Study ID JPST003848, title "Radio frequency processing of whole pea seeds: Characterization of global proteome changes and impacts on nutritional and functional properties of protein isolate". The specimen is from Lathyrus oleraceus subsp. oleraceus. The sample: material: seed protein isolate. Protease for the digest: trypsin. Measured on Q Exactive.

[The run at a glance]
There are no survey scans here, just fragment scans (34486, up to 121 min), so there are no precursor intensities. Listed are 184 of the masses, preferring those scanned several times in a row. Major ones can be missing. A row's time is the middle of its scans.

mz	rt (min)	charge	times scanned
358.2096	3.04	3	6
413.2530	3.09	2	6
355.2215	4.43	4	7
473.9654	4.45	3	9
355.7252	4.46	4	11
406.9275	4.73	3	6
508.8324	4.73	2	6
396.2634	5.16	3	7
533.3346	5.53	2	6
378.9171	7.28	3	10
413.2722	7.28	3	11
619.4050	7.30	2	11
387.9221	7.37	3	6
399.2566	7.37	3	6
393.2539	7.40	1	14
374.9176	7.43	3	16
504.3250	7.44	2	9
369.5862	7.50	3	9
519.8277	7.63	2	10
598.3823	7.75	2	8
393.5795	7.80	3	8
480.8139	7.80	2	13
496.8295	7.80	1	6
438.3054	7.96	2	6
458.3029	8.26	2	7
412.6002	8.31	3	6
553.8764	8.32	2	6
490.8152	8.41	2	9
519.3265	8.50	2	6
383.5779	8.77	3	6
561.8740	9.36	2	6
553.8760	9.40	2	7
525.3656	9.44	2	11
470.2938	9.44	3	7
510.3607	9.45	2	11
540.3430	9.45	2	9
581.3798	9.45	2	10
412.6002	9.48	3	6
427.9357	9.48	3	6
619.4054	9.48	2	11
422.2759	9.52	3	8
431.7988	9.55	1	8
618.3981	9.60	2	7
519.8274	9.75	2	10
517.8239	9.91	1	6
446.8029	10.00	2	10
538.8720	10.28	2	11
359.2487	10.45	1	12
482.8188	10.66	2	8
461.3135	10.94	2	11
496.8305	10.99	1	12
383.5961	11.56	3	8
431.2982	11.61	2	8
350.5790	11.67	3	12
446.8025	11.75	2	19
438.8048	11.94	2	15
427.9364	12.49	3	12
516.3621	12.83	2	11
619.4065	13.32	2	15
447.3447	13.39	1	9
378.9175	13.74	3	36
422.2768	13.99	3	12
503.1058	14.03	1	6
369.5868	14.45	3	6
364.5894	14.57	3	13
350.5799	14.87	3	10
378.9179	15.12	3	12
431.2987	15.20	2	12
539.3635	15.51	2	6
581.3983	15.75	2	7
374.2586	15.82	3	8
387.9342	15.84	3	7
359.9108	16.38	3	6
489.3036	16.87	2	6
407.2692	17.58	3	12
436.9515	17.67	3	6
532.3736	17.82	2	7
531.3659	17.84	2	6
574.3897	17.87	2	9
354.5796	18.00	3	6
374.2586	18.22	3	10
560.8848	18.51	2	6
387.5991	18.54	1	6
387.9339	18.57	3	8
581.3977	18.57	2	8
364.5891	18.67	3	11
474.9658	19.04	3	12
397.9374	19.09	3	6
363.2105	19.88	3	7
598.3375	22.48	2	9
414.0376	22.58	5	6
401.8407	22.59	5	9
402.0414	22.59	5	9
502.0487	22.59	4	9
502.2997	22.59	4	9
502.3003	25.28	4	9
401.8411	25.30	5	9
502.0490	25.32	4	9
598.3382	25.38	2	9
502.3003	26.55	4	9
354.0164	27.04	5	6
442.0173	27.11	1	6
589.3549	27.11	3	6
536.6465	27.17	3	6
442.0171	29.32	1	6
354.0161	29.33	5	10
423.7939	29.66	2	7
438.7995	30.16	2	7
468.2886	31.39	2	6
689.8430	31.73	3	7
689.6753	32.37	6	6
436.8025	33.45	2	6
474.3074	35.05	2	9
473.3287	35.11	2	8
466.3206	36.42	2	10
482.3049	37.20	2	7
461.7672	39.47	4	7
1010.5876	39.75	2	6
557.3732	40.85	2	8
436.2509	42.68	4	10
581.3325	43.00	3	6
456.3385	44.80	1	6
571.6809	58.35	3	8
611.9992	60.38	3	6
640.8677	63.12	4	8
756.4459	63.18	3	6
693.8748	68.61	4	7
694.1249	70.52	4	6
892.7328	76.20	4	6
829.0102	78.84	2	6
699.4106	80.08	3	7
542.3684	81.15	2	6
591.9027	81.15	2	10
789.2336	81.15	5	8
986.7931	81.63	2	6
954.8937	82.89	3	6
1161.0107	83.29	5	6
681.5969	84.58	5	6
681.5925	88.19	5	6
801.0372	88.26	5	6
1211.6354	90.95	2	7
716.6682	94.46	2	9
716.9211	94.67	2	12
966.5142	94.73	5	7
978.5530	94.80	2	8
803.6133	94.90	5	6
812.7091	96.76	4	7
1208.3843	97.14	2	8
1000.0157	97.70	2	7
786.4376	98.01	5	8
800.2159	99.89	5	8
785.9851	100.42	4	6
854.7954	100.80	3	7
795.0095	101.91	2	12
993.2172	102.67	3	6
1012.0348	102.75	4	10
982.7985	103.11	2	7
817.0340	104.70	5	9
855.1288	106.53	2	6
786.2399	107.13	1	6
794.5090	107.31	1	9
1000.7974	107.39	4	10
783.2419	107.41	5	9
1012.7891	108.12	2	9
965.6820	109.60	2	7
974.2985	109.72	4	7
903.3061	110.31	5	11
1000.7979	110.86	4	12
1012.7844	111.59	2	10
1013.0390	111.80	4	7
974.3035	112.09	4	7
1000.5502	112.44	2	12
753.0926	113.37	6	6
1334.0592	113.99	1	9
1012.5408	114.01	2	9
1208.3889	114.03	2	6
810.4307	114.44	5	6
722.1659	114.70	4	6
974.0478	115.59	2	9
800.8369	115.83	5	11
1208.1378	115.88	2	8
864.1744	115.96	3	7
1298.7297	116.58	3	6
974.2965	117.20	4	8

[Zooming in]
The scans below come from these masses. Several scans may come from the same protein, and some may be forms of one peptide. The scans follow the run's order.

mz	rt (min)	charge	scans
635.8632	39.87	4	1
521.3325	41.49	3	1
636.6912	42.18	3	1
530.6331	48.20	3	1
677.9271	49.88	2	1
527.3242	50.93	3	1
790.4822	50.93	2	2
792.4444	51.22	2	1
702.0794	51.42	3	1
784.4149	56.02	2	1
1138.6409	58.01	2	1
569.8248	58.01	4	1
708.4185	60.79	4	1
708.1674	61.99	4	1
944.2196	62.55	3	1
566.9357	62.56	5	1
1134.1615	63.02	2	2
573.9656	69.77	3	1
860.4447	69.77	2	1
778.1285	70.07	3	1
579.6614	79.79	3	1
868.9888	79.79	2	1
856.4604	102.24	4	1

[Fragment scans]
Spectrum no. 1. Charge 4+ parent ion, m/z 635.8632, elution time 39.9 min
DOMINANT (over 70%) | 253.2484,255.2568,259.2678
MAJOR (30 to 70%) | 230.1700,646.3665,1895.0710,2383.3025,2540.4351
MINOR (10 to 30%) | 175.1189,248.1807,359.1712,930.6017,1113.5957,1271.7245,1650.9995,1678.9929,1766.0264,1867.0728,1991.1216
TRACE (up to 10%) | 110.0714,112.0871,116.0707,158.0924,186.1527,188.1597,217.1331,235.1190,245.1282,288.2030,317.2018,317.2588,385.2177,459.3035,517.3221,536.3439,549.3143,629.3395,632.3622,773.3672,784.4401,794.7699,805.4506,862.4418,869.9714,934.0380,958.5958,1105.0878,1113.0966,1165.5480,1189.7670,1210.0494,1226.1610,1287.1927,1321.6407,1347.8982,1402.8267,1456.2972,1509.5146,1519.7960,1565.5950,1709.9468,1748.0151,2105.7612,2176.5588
Fragment ions:
y1 175.1189
y2 288.2030
y4 549.3143
y5 646.3665
y7 862.4418
y10 1165.5480
y12 1321.6407
b1 317.2018
b7^3 459.3035
b9^3 517.3221
b10 1678.9929
b11 1766.0264
b12 1895.0710
b12^3 632.3622
y1-NH3 158.0924
y3-NH3 385.2177
y5-NH3 629.3395
b11-H2O 1748.0151
a10 1650.9995
a12 1867.0728
prec 2540.4351
internal PFN 359.1712
imm R-NH3 112.0871
tag ion 230.1700
Potential peptides:
1. [TMT6plex]-STSK[TMT6plex]K[TMT6plex]GVSSESEPFNLR (confidence 0.99)
From: a variant or close relative of Vicilin (P13918)

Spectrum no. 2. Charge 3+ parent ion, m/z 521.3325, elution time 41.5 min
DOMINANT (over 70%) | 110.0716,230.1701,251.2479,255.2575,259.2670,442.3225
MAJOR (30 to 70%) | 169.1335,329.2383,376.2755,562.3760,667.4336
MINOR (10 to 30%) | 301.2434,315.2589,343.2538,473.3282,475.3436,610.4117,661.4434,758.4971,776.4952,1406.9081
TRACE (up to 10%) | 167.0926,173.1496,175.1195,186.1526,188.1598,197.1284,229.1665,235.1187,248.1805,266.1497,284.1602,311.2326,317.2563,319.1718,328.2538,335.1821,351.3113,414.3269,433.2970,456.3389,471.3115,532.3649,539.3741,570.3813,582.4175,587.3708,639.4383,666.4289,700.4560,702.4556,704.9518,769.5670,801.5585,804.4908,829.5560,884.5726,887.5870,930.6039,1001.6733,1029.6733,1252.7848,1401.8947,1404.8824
Fragment ions:
y1 376.2755
y2 475.3436
y3 562.3760
y4 661.4434
y5 758.4971
b1 329.2383
b2 442.3225
b3 539.3741
b4 610.4117
b5 667.4336
b6 804.4908
a1 301.2434
a2 414.3269
a4 582.4175
a5 639.4383
a6 776.4952
internal PV-CO 169.1335
internal PV 197.1284
internal HP 235.1187
internal PVS-H2O 266.1497
internal PVS 284.1602
imm H 110.0716
tag ion 230.1701
Potential peptides:
1. [TMT6plex]-VIPAGHPVSVK[TMT6plex] (confidence 0.99)
From: a variant or close relative of Vicilin (P13918)

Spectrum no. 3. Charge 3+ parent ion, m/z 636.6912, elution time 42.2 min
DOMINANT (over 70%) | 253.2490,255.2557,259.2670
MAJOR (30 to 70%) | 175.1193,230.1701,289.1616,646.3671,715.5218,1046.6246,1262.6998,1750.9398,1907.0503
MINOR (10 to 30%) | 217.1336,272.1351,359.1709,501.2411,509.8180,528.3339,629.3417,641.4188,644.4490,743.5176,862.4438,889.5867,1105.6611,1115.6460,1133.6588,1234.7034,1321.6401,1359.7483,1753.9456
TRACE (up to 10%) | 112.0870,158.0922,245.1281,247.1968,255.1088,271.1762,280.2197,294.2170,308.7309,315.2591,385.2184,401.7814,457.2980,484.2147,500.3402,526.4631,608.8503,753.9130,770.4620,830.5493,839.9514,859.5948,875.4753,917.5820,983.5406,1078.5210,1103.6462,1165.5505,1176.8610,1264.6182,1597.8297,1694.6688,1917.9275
Against scan 1, the neutral mass is about 632.37 Da lighter. Shared peaks include that scan's y1, y5, y7, y10 and y12. Moved by the same mass: scan 1's b10 to 1046.6246 (b6 here), b11 to 1133.6588 (b7 here), b12 to 1262.6998 (b8 here).
Fragment ions:
y1 175.1193
y5 646.3671
y7 862.4438
y9 1078.5210
y10 1165.5505
y11 1264.6182
y12 1321.6401
b1^2 294.2170
b2 644.4490
b3 743.5176
b4 830.5493
b5 917.5820
b6 1046.6246
b7 1133.6588
b8 1262.6998
b9 1359.7483
b10^2 753.9130
y1-NH3 158.0922
y2-NH3 271.1762
y3-NH3 385.2184
y5-NH3 629.3417
b7-H2O 1115.6460
a3 715.5218
a5 889.5867
a7 1105.6611
a8 1234.7034
internal PFN 359.1709
imm R-NH3 112.0870
tag ion 230.1701
Potential peptides:
1. [TMT6plex]-K[TMT6plex]GVSSESEPFNLR (confidence 0.98)
From: a variant or close relative of Vicilin (P13918)

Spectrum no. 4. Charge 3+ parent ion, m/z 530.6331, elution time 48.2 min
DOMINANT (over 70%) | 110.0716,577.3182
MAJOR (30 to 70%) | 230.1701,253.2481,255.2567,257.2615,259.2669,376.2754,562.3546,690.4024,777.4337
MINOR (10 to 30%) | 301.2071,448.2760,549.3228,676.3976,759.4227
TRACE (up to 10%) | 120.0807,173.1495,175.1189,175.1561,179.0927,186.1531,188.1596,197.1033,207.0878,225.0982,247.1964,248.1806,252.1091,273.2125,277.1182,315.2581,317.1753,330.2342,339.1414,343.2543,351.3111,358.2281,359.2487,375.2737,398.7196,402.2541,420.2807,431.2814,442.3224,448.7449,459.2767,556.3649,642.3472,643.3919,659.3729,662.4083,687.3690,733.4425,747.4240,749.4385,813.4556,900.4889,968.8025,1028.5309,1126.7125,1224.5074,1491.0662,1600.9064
Fragment ions:
y1 376.2754
y2 562.3546
y3 676.3976
y4 813.4556
y5 900.4889
b1 301.2071
b2 448.2760
b3 577.3182
b4 690.4024
b5 777.4337
b7 1028.5309
y1-NH3 359.2487
y3-NH3 659.3729
y4-NH3^2 398.7196
b5-H2O 759.4227
b6-H2O^2 448.7449
a1 273.2125
a2 420.2807
a3 549.3228
a4 662.4083
a5 749.4385
internal SH-CO 197.1033
internal SH-H2O 207.0878
internal SH 225.0982
internal HN 252.1091
internal FE 277.1182
internal SHN 339.1414
imm H 110.0716
imm F 120.0807
tag ion 230.1701
Potential peptides:
1. [TMT6plex]-AFELSHNWK[TMT6plex] (confidence 0.99)
From: C2H2-type domain-containing protein (KIW84_031431, A0A9D4XVA7)

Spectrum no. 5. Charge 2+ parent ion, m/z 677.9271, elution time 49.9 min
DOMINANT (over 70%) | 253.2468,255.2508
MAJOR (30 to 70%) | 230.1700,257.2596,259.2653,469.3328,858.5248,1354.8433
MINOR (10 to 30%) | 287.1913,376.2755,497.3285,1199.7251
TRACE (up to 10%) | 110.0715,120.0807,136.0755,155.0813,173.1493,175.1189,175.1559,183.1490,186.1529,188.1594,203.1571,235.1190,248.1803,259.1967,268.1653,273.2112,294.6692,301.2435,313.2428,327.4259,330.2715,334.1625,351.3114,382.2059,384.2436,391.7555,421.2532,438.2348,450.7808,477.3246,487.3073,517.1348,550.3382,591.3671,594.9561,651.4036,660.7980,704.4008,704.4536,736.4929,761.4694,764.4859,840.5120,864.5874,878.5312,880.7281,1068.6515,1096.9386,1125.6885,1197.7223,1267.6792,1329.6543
Fragment ions:
y1 376.2755
y2 477.3246
y3 591.3671
y4 704.4536
y5 761.4694
y6 858.5248
y8 1068.6515
b1 287.1913
b2 384.2436
b3 497.3285
b5 651.4036
b6 764.4859
b7 878.5312
y6-H2O 840.5120
y6-NH3^2 421.2532
a1 259.1967
a3 469.3328
a6 736.4929
prec 1354.8433
internal IPG 268.1653
internal PGLN 382.2059
tag ion 230.1700
Potential peptides:
1. [TMT6plex]-GPIPGLNTK[TMT6plex] (confidence 0.35)
2. [TMT6plex]-GPLPGINTK[TMT6plex] (confidence 0.30)
3. [TMT6plex]-GPLPGLNTK[TMT6plex] (confidence 0.30)
Mass alone cannot separate the I and L versions.
From: Lactoylglutathione lyase (KIW84_014886, A0A9D5BP87)

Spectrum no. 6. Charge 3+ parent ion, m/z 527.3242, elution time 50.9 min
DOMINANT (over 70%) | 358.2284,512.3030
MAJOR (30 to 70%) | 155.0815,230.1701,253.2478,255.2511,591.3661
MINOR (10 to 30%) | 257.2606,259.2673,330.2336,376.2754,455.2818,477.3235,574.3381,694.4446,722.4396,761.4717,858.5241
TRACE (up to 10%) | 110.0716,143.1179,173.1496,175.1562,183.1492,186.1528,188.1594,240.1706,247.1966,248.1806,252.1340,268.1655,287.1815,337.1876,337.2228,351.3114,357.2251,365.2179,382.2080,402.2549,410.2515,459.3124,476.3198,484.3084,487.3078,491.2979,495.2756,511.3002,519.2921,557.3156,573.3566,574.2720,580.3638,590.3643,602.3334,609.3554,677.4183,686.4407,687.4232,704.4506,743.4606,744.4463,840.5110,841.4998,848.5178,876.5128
Fragment ions:
y1 376.2754
y2 477.3235
y3 591.3661
y4 704.4506
y5 761.4717
y6 858.5241
b1 358.2284
b2 455.2818
b3 512.3030
b4 609.3554
b5 722.4396
b7 876.5128
y2-H2O 459.3124
y3-H2O 573.3566
y3-NH3 574.3381
y3-H2O^2 287.1815
y4-H2O 686.4407
y4-NH3 687.4232
y5-H2O 743.4606
y5-NH3 744.4463
y6-H2O 840.5110
y6-NH3 841.4998
b3-NH3 495.2756
a1 330.2336
a3 484.3084
a5 694.4446
a7 848.5178
internal PG 155.0815
internal PGP 252.1340
internal GPI 268.1655
internal PGPI 365.2179
internal PGLN 382.2080
internal PGPIPG 519.2921
tag ion 230.1701
Potential peptides:
1. [TMT6plex]-QPGPIPGLNTK[TMT6plex] (confidence 0.50)
2. [TMT6plex]-QPGPLPGLNTK[TMT6plex] (confidence 0.50)
Mass alone cannot separate the I and L versions.
From: Lactoylglutathione lyase (KIW84_014886, A0A9D5BP87)

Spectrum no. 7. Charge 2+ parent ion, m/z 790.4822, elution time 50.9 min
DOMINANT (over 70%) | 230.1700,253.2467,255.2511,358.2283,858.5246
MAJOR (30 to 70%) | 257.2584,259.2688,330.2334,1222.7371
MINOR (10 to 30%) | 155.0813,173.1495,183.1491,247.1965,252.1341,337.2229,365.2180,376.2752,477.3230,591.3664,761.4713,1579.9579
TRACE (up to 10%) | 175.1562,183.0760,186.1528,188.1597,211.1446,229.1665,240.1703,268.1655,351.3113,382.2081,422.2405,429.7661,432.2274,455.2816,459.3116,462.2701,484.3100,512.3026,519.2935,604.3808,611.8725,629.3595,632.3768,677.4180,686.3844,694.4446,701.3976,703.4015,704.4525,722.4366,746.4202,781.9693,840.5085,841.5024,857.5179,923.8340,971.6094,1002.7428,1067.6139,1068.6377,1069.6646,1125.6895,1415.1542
Fragment ions:
y1 376.2752
y2 477.3230
y3 591.3664
y4 704.4525
y5 761.4713
y6 858.5246
y6^2 429.7661
y7 971.6094
y9 1125.6895
y10 1222.7371
y10^2 611.8725
b1 358.2283
b2 455.2816
b3 512.3026
b5 722.4366
y2-H2O 459.3116
y6-H2O 840.5085
y6-NH3 841.5024
a1 330.2334
a3 484.3100
a5 694.4446
prec-NH3^2 781.9693
prec 1579.9579
internal PG 155.0813
internal PI-CO 183.1491
internal PI 211.1446
internal PGP 252.1341
internal GPI 268.1655
internal PGPI 365.2180
internal PGLN 382.2081
internal PGPIP 462.2701
internal PGPIPG 519.2935
tag ion 230.1700
Potential peptides:
1. [TMT6plex]-QPGPIPGLNTK[TMT6plex] (confidence 0.50)
2. [TMT6plex]-QPGPLPGLNTK[TMT6plex] (confidence 0.50)
Mass alone cannot separate the I and L versions.
From: Lactoylglutathione lyase (KIW84_014886, A0A9D5BP87)

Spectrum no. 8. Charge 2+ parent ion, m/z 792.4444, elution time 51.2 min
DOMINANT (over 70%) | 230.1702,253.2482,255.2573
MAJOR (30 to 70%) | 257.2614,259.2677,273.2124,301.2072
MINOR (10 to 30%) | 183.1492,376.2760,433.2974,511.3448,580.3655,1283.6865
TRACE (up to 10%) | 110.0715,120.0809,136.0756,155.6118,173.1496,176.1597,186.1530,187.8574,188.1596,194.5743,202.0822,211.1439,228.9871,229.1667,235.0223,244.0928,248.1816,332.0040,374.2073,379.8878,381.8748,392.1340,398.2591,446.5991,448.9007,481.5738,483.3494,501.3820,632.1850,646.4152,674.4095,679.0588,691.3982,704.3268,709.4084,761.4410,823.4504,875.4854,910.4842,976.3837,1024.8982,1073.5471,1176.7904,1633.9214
Fragment ions:
y1 376.2760
y2 433.2974
y3 580.3655
y4 709.4084
y5 823.4504
y6 910.4842
y7 1073.5471
y9 1283.6865
b1 301.2072
b2 398.2591
b3 511.3448
b4 674.4095
b5 761.4410
b6 875.4854
y4-H2O 691.3982
a1 273.2124
a3 483.3494
a4 646.4152
internal PIY 374.2073
internal PIYSNE 704.3268
imm F 120.0809
imm Y 136.0756
tag ion 230.1702
Potential peptides:
1. [TMT6plex]-APIYSNEFGK[TMT6plex] (confidence 0.99)
From: a variant or close relative of Vicilin (P13918)

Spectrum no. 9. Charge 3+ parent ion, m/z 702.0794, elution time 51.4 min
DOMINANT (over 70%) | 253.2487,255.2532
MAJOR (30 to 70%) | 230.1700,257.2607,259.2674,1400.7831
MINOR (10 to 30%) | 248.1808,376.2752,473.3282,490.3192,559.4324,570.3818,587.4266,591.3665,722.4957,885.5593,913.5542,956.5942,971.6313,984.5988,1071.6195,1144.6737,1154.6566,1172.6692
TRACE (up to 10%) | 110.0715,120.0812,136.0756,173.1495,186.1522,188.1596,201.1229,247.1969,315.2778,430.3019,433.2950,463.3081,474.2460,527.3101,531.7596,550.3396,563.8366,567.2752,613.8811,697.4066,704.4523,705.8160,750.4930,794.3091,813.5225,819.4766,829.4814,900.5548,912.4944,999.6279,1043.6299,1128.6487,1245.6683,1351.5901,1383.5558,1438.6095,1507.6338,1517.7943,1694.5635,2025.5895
Fragment ions:
y1 376.2752
y2 433.2950
y3 490.3192
y4 591.3665
y5 704.4523
y6 819.4766
y12 1517.7943
b1 587.4266
b2 750.4930
b3 913.5542
b4 984.5988
b5 1071.6195
b6 1172.6692
b8 1400.7831
b5-H2O^2 527.3101
b6-H2O 1154.6566
a1 559.4324
a2 722.4957
a3 885.5593
a4 956.5942
a5 1043.6299
a6 1144.6737
imm Y 136.0756
tag ion 230.1700
Potential peptides:
1. [TMT6plex]-K[TMT6plex]YYASTIDLTGGK[TMT6plex] (confidence 0.99)
From: ER membrane protein complex subunit 2 (KIW84_030378, A0A9D4XMN7)

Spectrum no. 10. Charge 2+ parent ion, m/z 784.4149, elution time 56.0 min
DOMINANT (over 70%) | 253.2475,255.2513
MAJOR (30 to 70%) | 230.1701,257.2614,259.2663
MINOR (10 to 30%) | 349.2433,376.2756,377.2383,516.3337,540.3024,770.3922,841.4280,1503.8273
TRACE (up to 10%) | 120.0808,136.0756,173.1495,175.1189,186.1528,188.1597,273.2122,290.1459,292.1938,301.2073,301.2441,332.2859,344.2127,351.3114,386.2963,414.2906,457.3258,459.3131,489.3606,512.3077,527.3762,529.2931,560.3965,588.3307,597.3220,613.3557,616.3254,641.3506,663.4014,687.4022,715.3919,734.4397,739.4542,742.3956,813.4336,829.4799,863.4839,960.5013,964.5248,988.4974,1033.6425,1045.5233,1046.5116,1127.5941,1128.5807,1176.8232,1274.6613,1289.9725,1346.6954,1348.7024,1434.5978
Fragment ions:
y1 376.2756
b1 377.2383
b2 540.3024
b3 641.3506
b4 770.3922
b5 841.4280
b6 988.4974
b7 1045.5233
y2-CH4SO 459.3131
y3-CH4SO 516.3337
y4-CH4SO 663.4014
y5-CH4SO 734.4397
y6-CH4SO 863.4839
y7-CH4SO 964.5248
y8-CH4SO 1127.5941
a1 349.2433
a2 512.3077
a3 613.3557
a4 742.3956
a5 813.4336
a6 960.5013
imm F 120.0808
imm Y 136.0756
tag ion 230.1701
Potential peptides:
1. [TMT6plex]-FYTEAFGM[Oxidation]K[TMT6plex] (confidence 0.99)
From: Lactoylglutathione lyase (KIW84_014886, A0A9D5BP87)

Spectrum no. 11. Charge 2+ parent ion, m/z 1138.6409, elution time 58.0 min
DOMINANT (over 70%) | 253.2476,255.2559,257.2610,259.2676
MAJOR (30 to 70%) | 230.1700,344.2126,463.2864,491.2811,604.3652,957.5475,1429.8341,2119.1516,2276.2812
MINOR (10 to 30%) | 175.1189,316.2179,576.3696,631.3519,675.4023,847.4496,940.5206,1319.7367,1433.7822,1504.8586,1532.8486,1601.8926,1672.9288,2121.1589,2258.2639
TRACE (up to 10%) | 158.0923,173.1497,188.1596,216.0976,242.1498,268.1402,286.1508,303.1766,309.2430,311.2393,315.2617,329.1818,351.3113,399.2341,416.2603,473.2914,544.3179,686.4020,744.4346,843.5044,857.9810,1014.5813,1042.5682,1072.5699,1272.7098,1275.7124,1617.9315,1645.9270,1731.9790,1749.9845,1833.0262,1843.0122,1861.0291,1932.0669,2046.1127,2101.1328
Fragment ions:
y1 175.1189
y2 303.1766
y3 416.2603
y4 544.3179
y5 631.3519
y6 744.4346
y7 843.5044
y8 957.5475
y9 1072.5699
y10 1429.8341
y12 1601.8926
y13 1672.9288
b1 344.2126
b2 491.2811
b3 604.3652
b4 675.4023
b6 847.4496
b8 1319.7367
b9 1433.7822
b10 1532.8486
b11 1645.9270
b13 1861.0291
y1-NH3 158.0923
y2-NH3 286.1508
y3-NH3 399.2341
y8-NH3 940.5206
b12-H2O^2 857.9810
b13-H2O 1843.0122
a1 316.2179
a2 463.2864
a3 576.3696
a10 1504.8586
a11 1617.9315
a13 1833.0262
prec 2276.2812
internal SQ 216.0976
internal QI 242.1498
internal ISQ 329.1818
internal DK[TMT6plex] 473.2914
internal K[TMT6plex]DNV 686.4020
tag ion 230.1700
Potential peptides:
1. [TMT6plex]-NFLAGDK[TMT6plex]DNVISQIQR (confidence 0.99)
From: a variant or close relative of Vicilin (P13918)

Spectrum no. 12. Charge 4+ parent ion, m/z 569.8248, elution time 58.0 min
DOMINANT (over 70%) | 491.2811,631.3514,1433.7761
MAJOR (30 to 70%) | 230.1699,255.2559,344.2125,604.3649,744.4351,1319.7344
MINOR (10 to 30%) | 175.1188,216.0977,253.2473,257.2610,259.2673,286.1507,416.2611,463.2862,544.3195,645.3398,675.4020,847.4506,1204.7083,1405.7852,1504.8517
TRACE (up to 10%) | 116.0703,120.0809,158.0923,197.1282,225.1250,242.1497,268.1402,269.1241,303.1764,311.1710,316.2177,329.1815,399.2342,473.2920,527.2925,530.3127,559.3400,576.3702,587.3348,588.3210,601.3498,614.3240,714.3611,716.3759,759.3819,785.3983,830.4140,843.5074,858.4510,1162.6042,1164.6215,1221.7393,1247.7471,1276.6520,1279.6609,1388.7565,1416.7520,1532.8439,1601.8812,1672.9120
The same neutral mass as scan 11, in a different charge state and at about the same time. Recurring here: scan 11's y2, y3, y4, y5, y6, y7, y12 and y13.
Fragment ions:
y1 175.1188
y2 303.1764
y3 416.2611
y4 544.3195
y5 631.3514
y6 744.4351
y7 843.5074
y12 1601.8812
y13 1672.9120
b1 344.2125
b2 491.2811
b3 604.3649
b4 675.4020
b6 847.4506
b7 1204.7083
b8 1319.7344
b9 1433.7761
b10 1532.8439
y1-NH3 158.0923
y2-NH3 286.1507
y3-NH3 399.2342
y4-NH3 527.2925
y5-NH3 614.3240
b3-NH3 587.3348
b9-NH3 1416.7520
a1 316.2177
a2 463.2862
a3 576.3702
a9 1405.7852
a10 1504.8517
internal SQ 216.0977
internal QI 242.1497
internal ISQ-H2O 311.1710
internal ISQ 329.1815
internal DK[TMT6plex] 473.2920
internal GDK[TMT6plex] 530.3127
internal DK[TMT6plex]D 588.3210
internal AGDK[TMT6plex] 601.3498
internal GDK[TMT6plex]D 645.3398
imm F 120.0809
tag ion 230.1699
Potential peptides:
1. [TMT6plex]-NFLAGDK[TMT6plex]DNVISQIQR (confidence 0.99)
From: a variant or close relative of Vicilin (P13918)

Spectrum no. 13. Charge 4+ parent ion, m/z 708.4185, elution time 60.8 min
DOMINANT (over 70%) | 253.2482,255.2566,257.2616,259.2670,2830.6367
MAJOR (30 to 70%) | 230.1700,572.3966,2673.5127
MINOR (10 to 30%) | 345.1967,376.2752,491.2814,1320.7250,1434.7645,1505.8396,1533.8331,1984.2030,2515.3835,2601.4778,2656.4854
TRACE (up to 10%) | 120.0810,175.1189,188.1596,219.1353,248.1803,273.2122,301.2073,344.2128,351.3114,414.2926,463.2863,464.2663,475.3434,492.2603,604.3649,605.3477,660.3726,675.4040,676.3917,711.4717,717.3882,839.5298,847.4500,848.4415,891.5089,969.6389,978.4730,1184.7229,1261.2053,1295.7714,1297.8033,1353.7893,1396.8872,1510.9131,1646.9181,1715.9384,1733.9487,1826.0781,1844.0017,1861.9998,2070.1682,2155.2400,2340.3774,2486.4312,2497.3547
Against scan 12, the neutral mass is about 554.37 Da heavier. Shared peaks include scan 12's b1, b2, b3, b4 and b6.
Fragment ions:
y1 376.2752
y2 475.3434
y3 572.3966
y6 969.6389
y8 1184.7229
y9 1297.8033
y10 1396.8872
y13 1984.2030
y17 2340.3774
b1 344.2128
b2 491.2814
b3 604.3649
b4 675.4040
b6 847.4500
b8^2 660.3726
b9 1434.7645
b10 1533.8331
b11 1646.9181
b12 1733.9487
b13 1861.9998
y4-NH3 711.4717
y5-NH3 839.5298
b12-H2O 1715.9384
b13-H2O 1844.0017
a2 463.2863
a10 1505.8396
prec 2830.6367
imm F 120.0810
tag ion 230.1700
Potential peptides:
1. [TMT6plex]-NFLAGDK[TMT6plex]DN[Deamidated]VISQIQRPVK[TMT6plex] (confidence 0.85)
2. [TMT6plex]-N[Deamidated]FLAGDK[TMT6plex]DNVISQIQRPVK[TMT6plex] (confidence 0.10)
Same sequence; the site is what is uncertain.
From: a variant or close relative of Vicilin (P13918)

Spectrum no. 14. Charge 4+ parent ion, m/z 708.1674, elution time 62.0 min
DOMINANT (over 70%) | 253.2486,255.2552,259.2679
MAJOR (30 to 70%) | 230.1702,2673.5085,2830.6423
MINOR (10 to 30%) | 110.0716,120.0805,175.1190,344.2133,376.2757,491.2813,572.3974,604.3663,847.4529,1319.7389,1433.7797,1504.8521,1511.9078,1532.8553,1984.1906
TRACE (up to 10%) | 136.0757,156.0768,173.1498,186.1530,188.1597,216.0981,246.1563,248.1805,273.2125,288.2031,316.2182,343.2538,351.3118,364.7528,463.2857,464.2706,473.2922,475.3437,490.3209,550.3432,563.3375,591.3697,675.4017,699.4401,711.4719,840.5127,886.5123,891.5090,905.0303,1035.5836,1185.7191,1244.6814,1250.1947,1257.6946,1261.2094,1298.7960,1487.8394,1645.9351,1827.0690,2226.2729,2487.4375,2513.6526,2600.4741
Against scan 13, this peptide measures about 1.00 Da lighter. Recurring here: that scan's b1, b2, b3, b4, b6, y1, y2 and y3. Shifted by that mass: that scan's b9 to 1433.7797, b10 to 1532.8553, b11 to 1645.9351.
Fragment ions:
y1 376.2757
y2 475.3437
y3 572.3974
y4^2 364.7528
b1 344.2133
b2 491.2813
b3 604.3663
b4 675.4017
b6 847.4529
b8 1319.7389
b9 1433.7797
b10 1532.8553
b11 1645.9351
y4-NH3 711.4719
a1 316.2182
a2 463.2857
a10 1504.8521
imm F 120.0805
tag ion 230.1702
Potential peptides:
1. [TMT6plex]-NFLAGDK[TMT6plex]DNVISQIQRPVK[TMT6plex] (confidence 0.99)
From: a variant or close relative of Vicilin (P13918)

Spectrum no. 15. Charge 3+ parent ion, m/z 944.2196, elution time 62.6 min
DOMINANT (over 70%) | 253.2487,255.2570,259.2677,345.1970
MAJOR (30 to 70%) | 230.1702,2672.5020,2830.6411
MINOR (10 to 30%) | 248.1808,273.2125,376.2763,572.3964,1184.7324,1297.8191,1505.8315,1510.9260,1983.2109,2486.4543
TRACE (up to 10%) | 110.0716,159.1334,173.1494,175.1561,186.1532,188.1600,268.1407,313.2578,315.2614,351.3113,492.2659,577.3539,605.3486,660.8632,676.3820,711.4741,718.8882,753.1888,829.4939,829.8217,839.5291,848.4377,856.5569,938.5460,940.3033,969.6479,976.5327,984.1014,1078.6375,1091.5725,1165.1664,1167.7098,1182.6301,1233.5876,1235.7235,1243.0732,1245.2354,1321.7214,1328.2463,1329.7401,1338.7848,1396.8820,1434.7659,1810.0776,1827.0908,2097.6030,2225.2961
Same neutral mass as scan 13, at another charge, but 2 min later. A modification may sit on another residue here, which would move the fragments between the two sites. The peaks in common include that scan's b9, y1, y3, y6, y8, y9 and y10.
Fragment ions:
y1 376.2763
y3 572.3964
y5 856.5569
y6 969.6479
y8 1184.7324
y9 1297.8191
y10 1396.8820
y11 1510.9260
y13 1983.2109
y18 2486.4543
y18^3 829.4939
b1 345.1970
b2 492.2659
b3 605.3486
b4 676.3820
b6 848.4377
b8^2 660.8632
b9 1434.7659
y4-NH3 711.4741
y5-NH3 839.5291
y8-NH3 1167.7098
a3 577.3539
prec-NH3^3 938.5460
prec 2830.6411
tag ion 230.1702
y18^3 M+1 829.8217
Potential peptides:
1. [TMT6plex]-N[Deamidated]FLAGDK[TMT6plex]DNVISQIQRPVK[TMT6plex] (confidence 0.99)
From: a variant or close relative of Vicilin (P13918)

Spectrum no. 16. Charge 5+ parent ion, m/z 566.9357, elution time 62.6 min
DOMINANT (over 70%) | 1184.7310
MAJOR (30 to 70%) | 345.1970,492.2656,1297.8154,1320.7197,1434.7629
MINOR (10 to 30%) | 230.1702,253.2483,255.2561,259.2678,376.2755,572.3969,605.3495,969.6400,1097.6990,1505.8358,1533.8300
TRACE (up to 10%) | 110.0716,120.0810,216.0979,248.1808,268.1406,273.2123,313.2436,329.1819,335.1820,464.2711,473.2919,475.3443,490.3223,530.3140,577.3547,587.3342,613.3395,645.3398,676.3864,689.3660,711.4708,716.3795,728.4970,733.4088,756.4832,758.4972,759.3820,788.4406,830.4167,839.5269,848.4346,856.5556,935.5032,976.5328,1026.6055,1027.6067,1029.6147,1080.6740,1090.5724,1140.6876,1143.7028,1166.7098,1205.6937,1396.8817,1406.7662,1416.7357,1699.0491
The same neutral mass as scan 13, in a different charge state, but 2 min later. A modification may sit on another residue here, which would move the fragments between the two sites. The peaks in common include that scan's b10, y1, y2, y3, y6, y8, y9 and y10.
Fragment ions:
y1 376.2755
y2 475.3443
y3 572.3969
y4 728.4970
y5 856.5556
y6 969.6400
y7 1097.6990
y8 1184.7310
y9 1297.8154
y10 1396.8817
b1 345.1970
b2 492.2656
b3 605.3495
b4 676.3864
b5 733.4088
b6 848.4346
b7 1205.6937
b8 1320.7197
b9 1434.7629
b10 1533.8300
y4-NH3 711.4708
y5-NH3 839.5269
y7-NH3 1080.6740
y8-H2O 1166.7098
b3-H2O 587.3342
b5-NH3 716.3795
b6-H2O 830.4167
a2 464.2711
a3 577.3547
a9 1406.7662
a10 1505.8358
internal SQ 216.0979
internal ISQ 329.1819
internal DK[TMT6plex] 473.2919
internal GDK[TMT6plex] 530.3140
internal GDK[TMT6plex]D 645.3398
imm F 120.0810
tag ion 230.1702
Potential peptides:
1. [TMT6plex]-N[Deamidated]FLAGDK[TMT6plex]DNVISQIQRPVK[TMT6plex] (confidence 0.99)
From: a variant or close relative of Vicilin (P13918)

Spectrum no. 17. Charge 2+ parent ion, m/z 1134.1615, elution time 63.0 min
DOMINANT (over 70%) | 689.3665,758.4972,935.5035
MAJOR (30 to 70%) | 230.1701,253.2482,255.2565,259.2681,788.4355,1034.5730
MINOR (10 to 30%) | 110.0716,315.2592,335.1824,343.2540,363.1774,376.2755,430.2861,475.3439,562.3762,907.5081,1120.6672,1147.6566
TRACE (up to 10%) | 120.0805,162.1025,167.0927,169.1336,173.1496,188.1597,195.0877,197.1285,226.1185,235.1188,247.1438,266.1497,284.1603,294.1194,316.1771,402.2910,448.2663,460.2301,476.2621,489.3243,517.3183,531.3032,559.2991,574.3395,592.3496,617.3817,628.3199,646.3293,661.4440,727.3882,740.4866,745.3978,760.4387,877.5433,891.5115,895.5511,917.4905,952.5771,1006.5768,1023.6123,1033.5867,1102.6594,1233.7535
Compared with scan 2, this peptide measures about 705.33 Da heavier. Recurring here: scan 2's y1, y2, y3, y4 and y5. Shifted by that mass: scan 2's b1 to 1034.5730 (b8 here), b2 to 1147.6566 (b9 here).
Fragment ions:
y1 376.2755
y2 475.3439
y3 562.3762
y4 661.4440
y5 758.4972
y6 895.5511
y7 952.5771
y8 1023.6123
y9 1120.6672
y10 1233.7535
y10^2 617.3817
b1 343.2540
b2 430.2861
b3 517.3183
b4 574.3395
b5 689.3665
b6 788.4355
b7 935.5035
b8 1034.5730
b9 1147.6566
y5-H2O 740.4866
y6-H2O 877.5433
y9-H2O 1102.6594
b7-H2O 917.4905
a1 315.2592
a2 402.2910
a3 489.3243
a6 760.4387
a7 907.5081
a8 1006.5768
internal GH-CO 167.0927
internal PV-CO 169.1336
internal GH 195.0877
internal PV 197.1285
internal PAG 226.1185
internal HP 235.1188
internal VF 247.1438
internal PVS-H2O 266.1497
internal PVS 284.1603
internal PAGH 363.1774
internal PAGHP 460.2301
internal PAGHPV 559.2991
imm H 110.0716
imm F 120.0805
tag ion 230.1701
Potential peptides:
1. [TMT6plex]-LSSGDVFVIPAGHPVSVK[TMT6plex] (confidence 0.99)
From: a variant or close relative of Vicilin (P13918)

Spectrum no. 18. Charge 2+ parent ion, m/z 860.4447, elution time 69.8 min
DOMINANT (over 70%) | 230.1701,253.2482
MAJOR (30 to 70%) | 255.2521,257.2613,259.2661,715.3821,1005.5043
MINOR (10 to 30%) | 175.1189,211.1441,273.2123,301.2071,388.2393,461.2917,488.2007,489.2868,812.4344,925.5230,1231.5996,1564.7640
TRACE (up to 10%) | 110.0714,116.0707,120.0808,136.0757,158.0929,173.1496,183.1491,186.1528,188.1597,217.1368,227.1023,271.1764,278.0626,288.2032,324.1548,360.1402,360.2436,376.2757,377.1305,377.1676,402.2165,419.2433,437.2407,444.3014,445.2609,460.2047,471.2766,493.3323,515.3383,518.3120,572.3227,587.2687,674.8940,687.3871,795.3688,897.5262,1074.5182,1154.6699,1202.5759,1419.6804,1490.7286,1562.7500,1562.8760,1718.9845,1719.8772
Fragment ions:
y1 175.1189
y2 288.2032
y3 419.2433
y4 518.3120
y6 795.3688
y8 1005.5043
y10 1231.5996
y12 1419.6804
b1 301.2071
b2 388.2393
b3 489.2868
b5 715.3821
b6 812.4344
b7 925.5230
b8 1074.5182
b9 1202.5759
y1-NH3 158.0929
y2-NH3 271.1764
y3-NH3 402.2165
b3-H2O 471.2766
a1 273.2123
a2 360.2436
a3 461.2917
a5 687.3871
a7 897.5262
prec 1719.8772
internal PEP 324.1548
internal PLC[+45.9877] 360.1402
internal C[+45.9877]QV 377.1305
internal PEPL 437.2407
internal PLC[+45.9877]Q 488.2007
internal PLC[+45.9877]QV 587.2687
tag ion 230.1701
Potential peptides:
1. [+229.1629]-ASTPEPLC[+45.9877]QVMLR (confidence 0.90)
From: Lactoylglutathione lyase (KIW84_014886, A0A9D5BP87)

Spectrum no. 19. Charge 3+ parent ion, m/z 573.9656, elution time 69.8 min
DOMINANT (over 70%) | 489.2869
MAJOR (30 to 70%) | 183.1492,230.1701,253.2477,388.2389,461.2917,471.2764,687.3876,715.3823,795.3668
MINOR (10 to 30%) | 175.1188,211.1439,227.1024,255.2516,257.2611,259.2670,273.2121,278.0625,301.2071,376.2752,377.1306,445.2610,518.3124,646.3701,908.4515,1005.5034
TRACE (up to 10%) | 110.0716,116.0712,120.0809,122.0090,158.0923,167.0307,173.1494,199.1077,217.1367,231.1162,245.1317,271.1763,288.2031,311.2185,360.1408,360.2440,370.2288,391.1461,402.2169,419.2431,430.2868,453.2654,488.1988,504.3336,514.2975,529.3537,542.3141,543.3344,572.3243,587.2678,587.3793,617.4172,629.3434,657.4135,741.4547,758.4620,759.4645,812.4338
The same neutral mass as scan 18, at another charge and at about the same time. Recurring here: that scan's b5, b6, y1, y2, y3, y4, y6 and y8.
Fragment ions:
y1 175.1188
y2 288.2031
y3 419.2431
y4 518.3124
y5 646.3701
y6 795.3668
y7 908.4515
y8 1005.5034
b1 301.2071
b2 388.2389
b3 489.2869
b5 715.3823
b6 812.4338
y1-NH3 158.0923
y2-NH3 271.1763
y3-NH3 402.2169
y5-NH3 629.3434
b2-H2O 370.2288
b3-H2O 471.2764
a1 273.2121
a2 360.2440
a3 461.2917
a5 687.3876
internal PL-CO 183.1492
internal TP 199.1077
internal PL 211.1439
internal ML-CO 217.1367
internal PE 227.1024
internal VM 231.1162
internal ML 245.1317
internal C[+45.9877]Q 278.0625
internal PLC[+45.9877] 360.1408
internal C[+45.9877]QV 377.1306
internal LC[+45.9877]Q 391.1461
internal PLC[+45.9877]Q 488.1988
internal PLC[+45.9877]QV 587.2678
tag ion 230.1701
Potential peptides:
1. [+229.1629]-ASTPEPLC[+45.9877]QVMLR (confidence 0.90)
From: Lactoylglutathione lyase (KIW84_014886, A0A9D5BP87)
Likely also present: [TMT6plex]-SIVGATLEVIQK[TMT6plex] [z=3] - y1 376.2752, b2 430.2868, y2 504.3336, b3 529.3537, y3 617.4172, b5 657.4135, b6 758.4620

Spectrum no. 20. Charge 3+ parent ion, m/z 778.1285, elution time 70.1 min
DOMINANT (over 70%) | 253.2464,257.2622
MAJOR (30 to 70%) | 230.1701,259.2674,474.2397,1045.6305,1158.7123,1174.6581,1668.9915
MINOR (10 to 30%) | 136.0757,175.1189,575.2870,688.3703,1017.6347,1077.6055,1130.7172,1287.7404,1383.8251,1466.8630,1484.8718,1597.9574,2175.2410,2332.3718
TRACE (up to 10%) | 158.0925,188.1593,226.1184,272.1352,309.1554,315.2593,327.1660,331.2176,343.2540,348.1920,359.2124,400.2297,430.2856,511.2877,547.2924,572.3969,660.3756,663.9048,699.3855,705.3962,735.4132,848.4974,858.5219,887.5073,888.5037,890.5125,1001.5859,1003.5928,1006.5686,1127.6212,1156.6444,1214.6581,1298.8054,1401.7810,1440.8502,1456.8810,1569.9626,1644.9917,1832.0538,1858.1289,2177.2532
Fragment ions:
y1 175.1189
y6 735.4132
y7 848.4974
y9 1006.5686
y10 1077.6055
y11 1174.6581
y12 1287.7404
y13 1644.9917
b1 359.2124
b2 474.2397
b3 575.2870
b4 688.3703
b5 1045.6305
b6 1158.7123
b8^2 663.9048
b9 1383.8251
b10 1484.8718
b11 1597.9574
b12 1668.9915
b13 1832.0538
y1-NH3 158.0925
y2-NH3 272.1352
y11-H2O 1156.6444
b10-H2O 1466.8630
a1 331.2176
a3 547.2924
a4 660.3756
a5 1017.6347
a6 1130.7172
a10 1456.8810
a11 1569.9626
prec 2332.3718
internal PAG 226.1184
internal PAGT 327.1660
internal IAY 348.1920
internal PAGTIA 511.2877
internal TIK[TMT6plex] 572.3969
imm Y 136.0757
tag ion 230.1701
Potential peptides:
1. [TMT6plex]-EDTIK[TMT6plex]LPAGTIAYLVNR (confidence 0.99)
From: a variant or close relative of Vicilin (P13918)

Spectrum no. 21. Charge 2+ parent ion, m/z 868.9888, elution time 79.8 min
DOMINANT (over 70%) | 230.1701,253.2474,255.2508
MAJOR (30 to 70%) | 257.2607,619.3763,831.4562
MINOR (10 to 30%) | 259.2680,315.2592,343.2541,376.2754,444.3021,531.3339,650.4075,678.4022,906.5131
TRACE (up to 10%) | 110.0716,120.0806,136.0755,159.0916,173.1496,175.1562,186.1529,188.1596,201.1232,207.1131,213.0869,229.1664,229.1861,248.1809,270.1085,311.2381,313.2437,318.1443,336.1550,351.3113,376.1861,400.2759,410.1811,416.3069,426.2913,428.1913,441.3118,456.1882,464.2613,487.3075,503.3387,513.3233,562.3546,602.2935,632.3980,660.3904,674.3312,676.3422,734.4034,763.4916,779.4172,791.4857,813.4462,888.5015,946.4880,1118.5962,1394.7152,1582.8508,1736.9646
Fragment ions:
y1 376.2754
y2 562.3546
y3 619.3763
y4 734.4034
y5 831.4562
y6 946.4880
y10 1394.7152
b1 343.2541
b2 444.3021
b3 531.3339
b4 678.4022
b5 791.4857
b6 906.5131
b8 1118.5962
y5-H2O 813.4462
b2-H2O 426.2913
b3-H2O 513.3233
b4-H2O 660.3904
b6-H2O 888.5015
a1 315.2592
a2 416.3069
a3 503.3387
a4 650.4075
a5 763.4916
prec 1736.9646
internal DP 213.0869
internal PDG 270.1085
internal TSF-H2O 318.1443
internal TSF 336.1550
internal FLD 376.1861
internal PDGW 456.1882
imm F 120.0806
imm W 159.0916
tag ion 230.1701
Potential peptides:
1. [TMT6plex]-ITSFLDPDGWK[TMT6plex] (confidence 0.99)
From: Lactoylglutathione lyase (KIW84_014886, A0A9D5BP87)

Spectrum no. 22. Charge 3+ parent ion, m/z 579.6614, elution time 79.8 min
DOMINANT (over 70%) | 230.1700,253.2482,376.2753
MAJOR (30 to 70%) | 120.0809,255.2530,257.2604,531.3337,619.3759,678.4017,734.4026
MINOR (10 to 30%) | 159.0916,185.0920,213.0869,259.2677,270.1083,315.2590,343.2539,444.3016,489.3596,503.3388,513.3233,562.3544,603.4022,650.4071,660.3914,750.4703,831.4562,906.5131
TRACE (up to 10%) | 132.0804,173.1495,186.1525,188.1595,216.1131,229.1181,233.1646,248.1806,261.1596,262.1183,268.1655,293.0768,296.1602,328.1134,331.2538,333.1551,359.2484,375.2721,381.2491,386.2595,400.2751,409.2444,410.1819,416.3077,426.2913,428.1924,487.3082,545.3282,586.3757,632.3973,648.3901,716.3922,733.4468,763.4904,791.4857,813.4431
Same neutral mass as scan 21, at another charge and at about the same time. Shared peaks include that scan's b4, b5, b6, y1, y2, y3, y4 and y5.
Fragment ions:
y1 376.2753
y2 562.3544
y3 619.3759
y4 734.4026
y5 831.4562
b1 343.2539
b2 444.3016
b3 531.3337
b4 678.4017
b5 791.4857
b6 906.5131
y1-NH3 359.2484
y2-NH3 545.3282
y4-H2O 716.3922
y5-H2O 813.4431
b2-H2O 426.2913
b3-H2O 513.3233
b4-H2O 660.3914
a1 315.2590
a2 416.3077
a3 503.3388
a4 650.4071
a5 763.4904
internal DP-CO 185.0920
internal DP 213.0869
internal LD 229.1181
internal FL-CO 233.1646
internal FL 261.1596
internal PDG 270.1083
internal DPD 328.1134
imm F 120.0809
imm W 159.0916
tag ion 230.1700
Potential peptides:
1. [TMT6plex]-ITSFLDPDGWK[TMT6plex] (confidence 0.99)
From: Lactoylglutathione lyase (KIW84_014886, A0A9D5BP87)

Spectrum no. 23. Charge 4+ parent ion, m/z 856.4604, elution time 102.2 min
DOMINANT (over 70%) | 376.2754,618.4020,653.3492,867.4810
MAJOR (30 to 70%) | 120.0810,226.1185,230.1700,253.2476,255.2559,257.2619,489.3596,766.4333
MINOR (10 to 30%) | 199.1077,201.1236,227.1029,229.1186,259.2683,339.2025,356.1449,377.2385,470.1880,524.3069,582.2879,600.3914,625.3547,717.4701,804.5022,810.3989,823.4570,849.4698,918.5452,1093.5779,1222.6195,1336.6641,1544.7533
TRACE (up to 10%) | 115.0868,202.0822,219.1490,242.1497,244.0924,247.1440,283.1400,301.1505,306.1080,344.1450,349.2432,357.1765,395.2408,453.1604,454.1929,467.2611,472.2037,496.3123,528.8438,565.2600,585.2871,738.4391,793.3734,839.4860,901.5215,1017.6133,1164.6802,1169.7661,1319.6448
Fragment ions:
y1 376.2754
y2 489.3596
y3 618.4020
y4 717.4701
y5 804.5022
y6 918.5452
y7 1017.6133
y8 1164.6802
b1 377.2385
b2 524.3069
b3 653.3492
b4 766.4333
b5 867.4810
b7 1093.5779
b8 1222.6195
b9 1336.6641
y3-H2O 600.3914
y6-NH3 901.5215
b5-H2O 849.4698
b9-NH3 1319.6448
b11-NH3 1544.7533
a1 349.2432
a2 496.3123
a3 625.3547
a4 738.4391
a5 839.4860
internal TP 199.1077
internal DL-CO 201.1236
internal NS 202.0822
internal FV-CO 219.1490
internal PQ 226.1185
internal PE 227.1029
internal DL 229.1186
internal QL 242.1497
internal EN 244.0924
internal FV 247.1440
internal VNS-H2O 283.1400
internal VNS 301.1505
internal PQL 339.2025
internal DLD 344.1450
internal PEE 356.1449
internal LQD 357.1765
internal PQLQ 467.2611
internal PEEN 470.1880
internal QDLD 472.2037
internal PQLQD 582.2879
imm F 120.0810
tag ion 230.1700
Potential peptides:
1. [TMT6plex]-FFEITPEENPQLQDLDIFVNSVEIK[TMT6plex] (confidence 0.99)
From: a variant or close relative of Vicilin (P13918)

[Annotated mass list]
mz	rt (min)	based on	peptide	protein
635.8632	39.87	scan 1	[TMT6plex]-STSK[TMT6plex]K[TMT6plex]GVSSESEPFNLR	a variant or close relative of Vicilin (P13918)
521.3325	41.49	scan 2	[TMT6plex]-VIPAGHPVSVK[TMT6plex]	a variant or close relative of Vicilin (P13918)
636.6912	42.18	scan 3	[TMT6plex]-K[TMT6plex]GVSSESEPFNLR	a variant or close relative of Vicilin (P13918)
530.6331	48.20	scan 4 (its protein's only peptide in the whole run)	[TMT6plex]-AFELSHNWK[TMT6plex]	C2H2-type domain-containing protein (A0A9D4XVA7) (rests on one peptide)
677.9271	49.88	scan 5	[TMT6plex]-GPIPGLNTK[TMT6plex] (I or L uncertain)	Lactoylglutathione lyase (A0A9D5BP87)
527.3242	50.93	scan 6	[TMT6plex]-QPGPIPGLNTK[TMT6plex] (I or L uncertain)	Lactoylglutathione lyase (A0A9D5BP87)
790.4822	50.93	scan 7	[TMT6plex]-QPGPIPGLNTK[TMT6plex] (I or L uncertain)	Lactoylglutathione lyase (A0A9D5BP87)
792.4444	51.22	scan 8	[TMT6plex]-APIYSNEFGK[TMT6plex]	a variant or close relative of Vicilin (P13918)
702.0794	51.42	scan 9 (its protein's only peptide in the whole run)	[TMT6plex]-K[TMT6plex]YYASTIDLTGGK[TMT6plex]	ER membrane protein complex subunit 2 (A0A9D4XMN7) (rests on one peptide)
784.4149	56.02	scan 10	[TMT6plex]-FYTEAFGM[Oxidation]K[TMT6plex]	Lactoylglutathione lyase (A0A9D5BP87)
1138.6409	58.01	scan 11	[TMT6plex]-NFLAGDK[TMT6plex]DNVISQIQR	a variant or close relative of Vicilin (P13918)
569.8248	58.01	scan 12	[TMT6plex]-NFLAGDK[TMT6plex]DNVISQIQR	a variant or close relative of Vicilin (P13918)
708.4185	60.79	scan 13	[TMT6plex]-NFLAGDK[TMT6plex]DN[Deamidated]VISQIQRPVK[TMT6plex] (site uncertain)	a variant or close relative of Vicilin (P13918)
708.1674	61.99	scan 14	[TMT6plex]-NFLAGDK[TMT6plex]DNVISQIQRPVK[TMT6plex]	a variant or close relative of Vicilin (P13918)
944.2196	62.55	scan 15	[TMT6plex]-N[Deamidated]FLAGDK[TMT6plex]DNVISQIQRPVK[TMT6plex]	a variant or close relative of Vicilin (P13918)
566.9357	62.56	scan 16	[TMT6plex]-N[Deamidated]FLAGDK[TMT6plex]DNVISQIQRPVK[TMT6plex]	a variant or close relative of Vicilin (P13918)
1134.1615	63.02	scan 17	[TMT6plex]-LSSGDVFVIPAGHPVSVK[TMT6plex]	a variant or close relative of Vicilin (P13918)
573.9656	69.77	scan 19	[+229.1629]-ASTPEPLC[+45.9877]QVMLR	Lactoylglutathione lyase (A0A9D5BP87)
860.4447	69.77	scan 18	[+229.1629]-ASTPEPLC[+45.9877]QVMLR	Lactoylglutathione lyase (A0A9D5BP87)
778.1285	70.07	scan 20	[TMT6plex]-EDTIK[TMT6plex]LPAGTIAYLVNR	a variant or close relative of Vicilin (P13918)
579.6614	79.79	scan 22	[TMT6plex]-ITSFLDPDGWK[TMT6plex]	Lactoylglutathione lyase (A0A9D5BP87)
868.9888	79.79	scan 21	[TMT6plex]-ITSFLDPDGWK[TMT6plex]	Lactoylglutathione lyase (A0A9D5BP87)
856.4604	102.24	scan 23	[TMT6plex]-FFEITPEENPQLQDLDIFVNSVEIK[TMT6plex]	a variant or close relative of Vicilin (P13918)

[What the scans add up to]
- Scans 1, 2, 3, 8, 11, 12, 13, 14, 15, 16, 17, 20 and 23: 9 peptides of Vicilin (P13918) or of its close relatives.
- Scans 5, 6, 7, 10, 18, 19, 21 and 22: 5 peptides of Lactoylglutathione lyase (KIW84_014886, A0A9D5BP87). These scans cover residues 38-46, 146-158 and 252-273 of its 288 residues.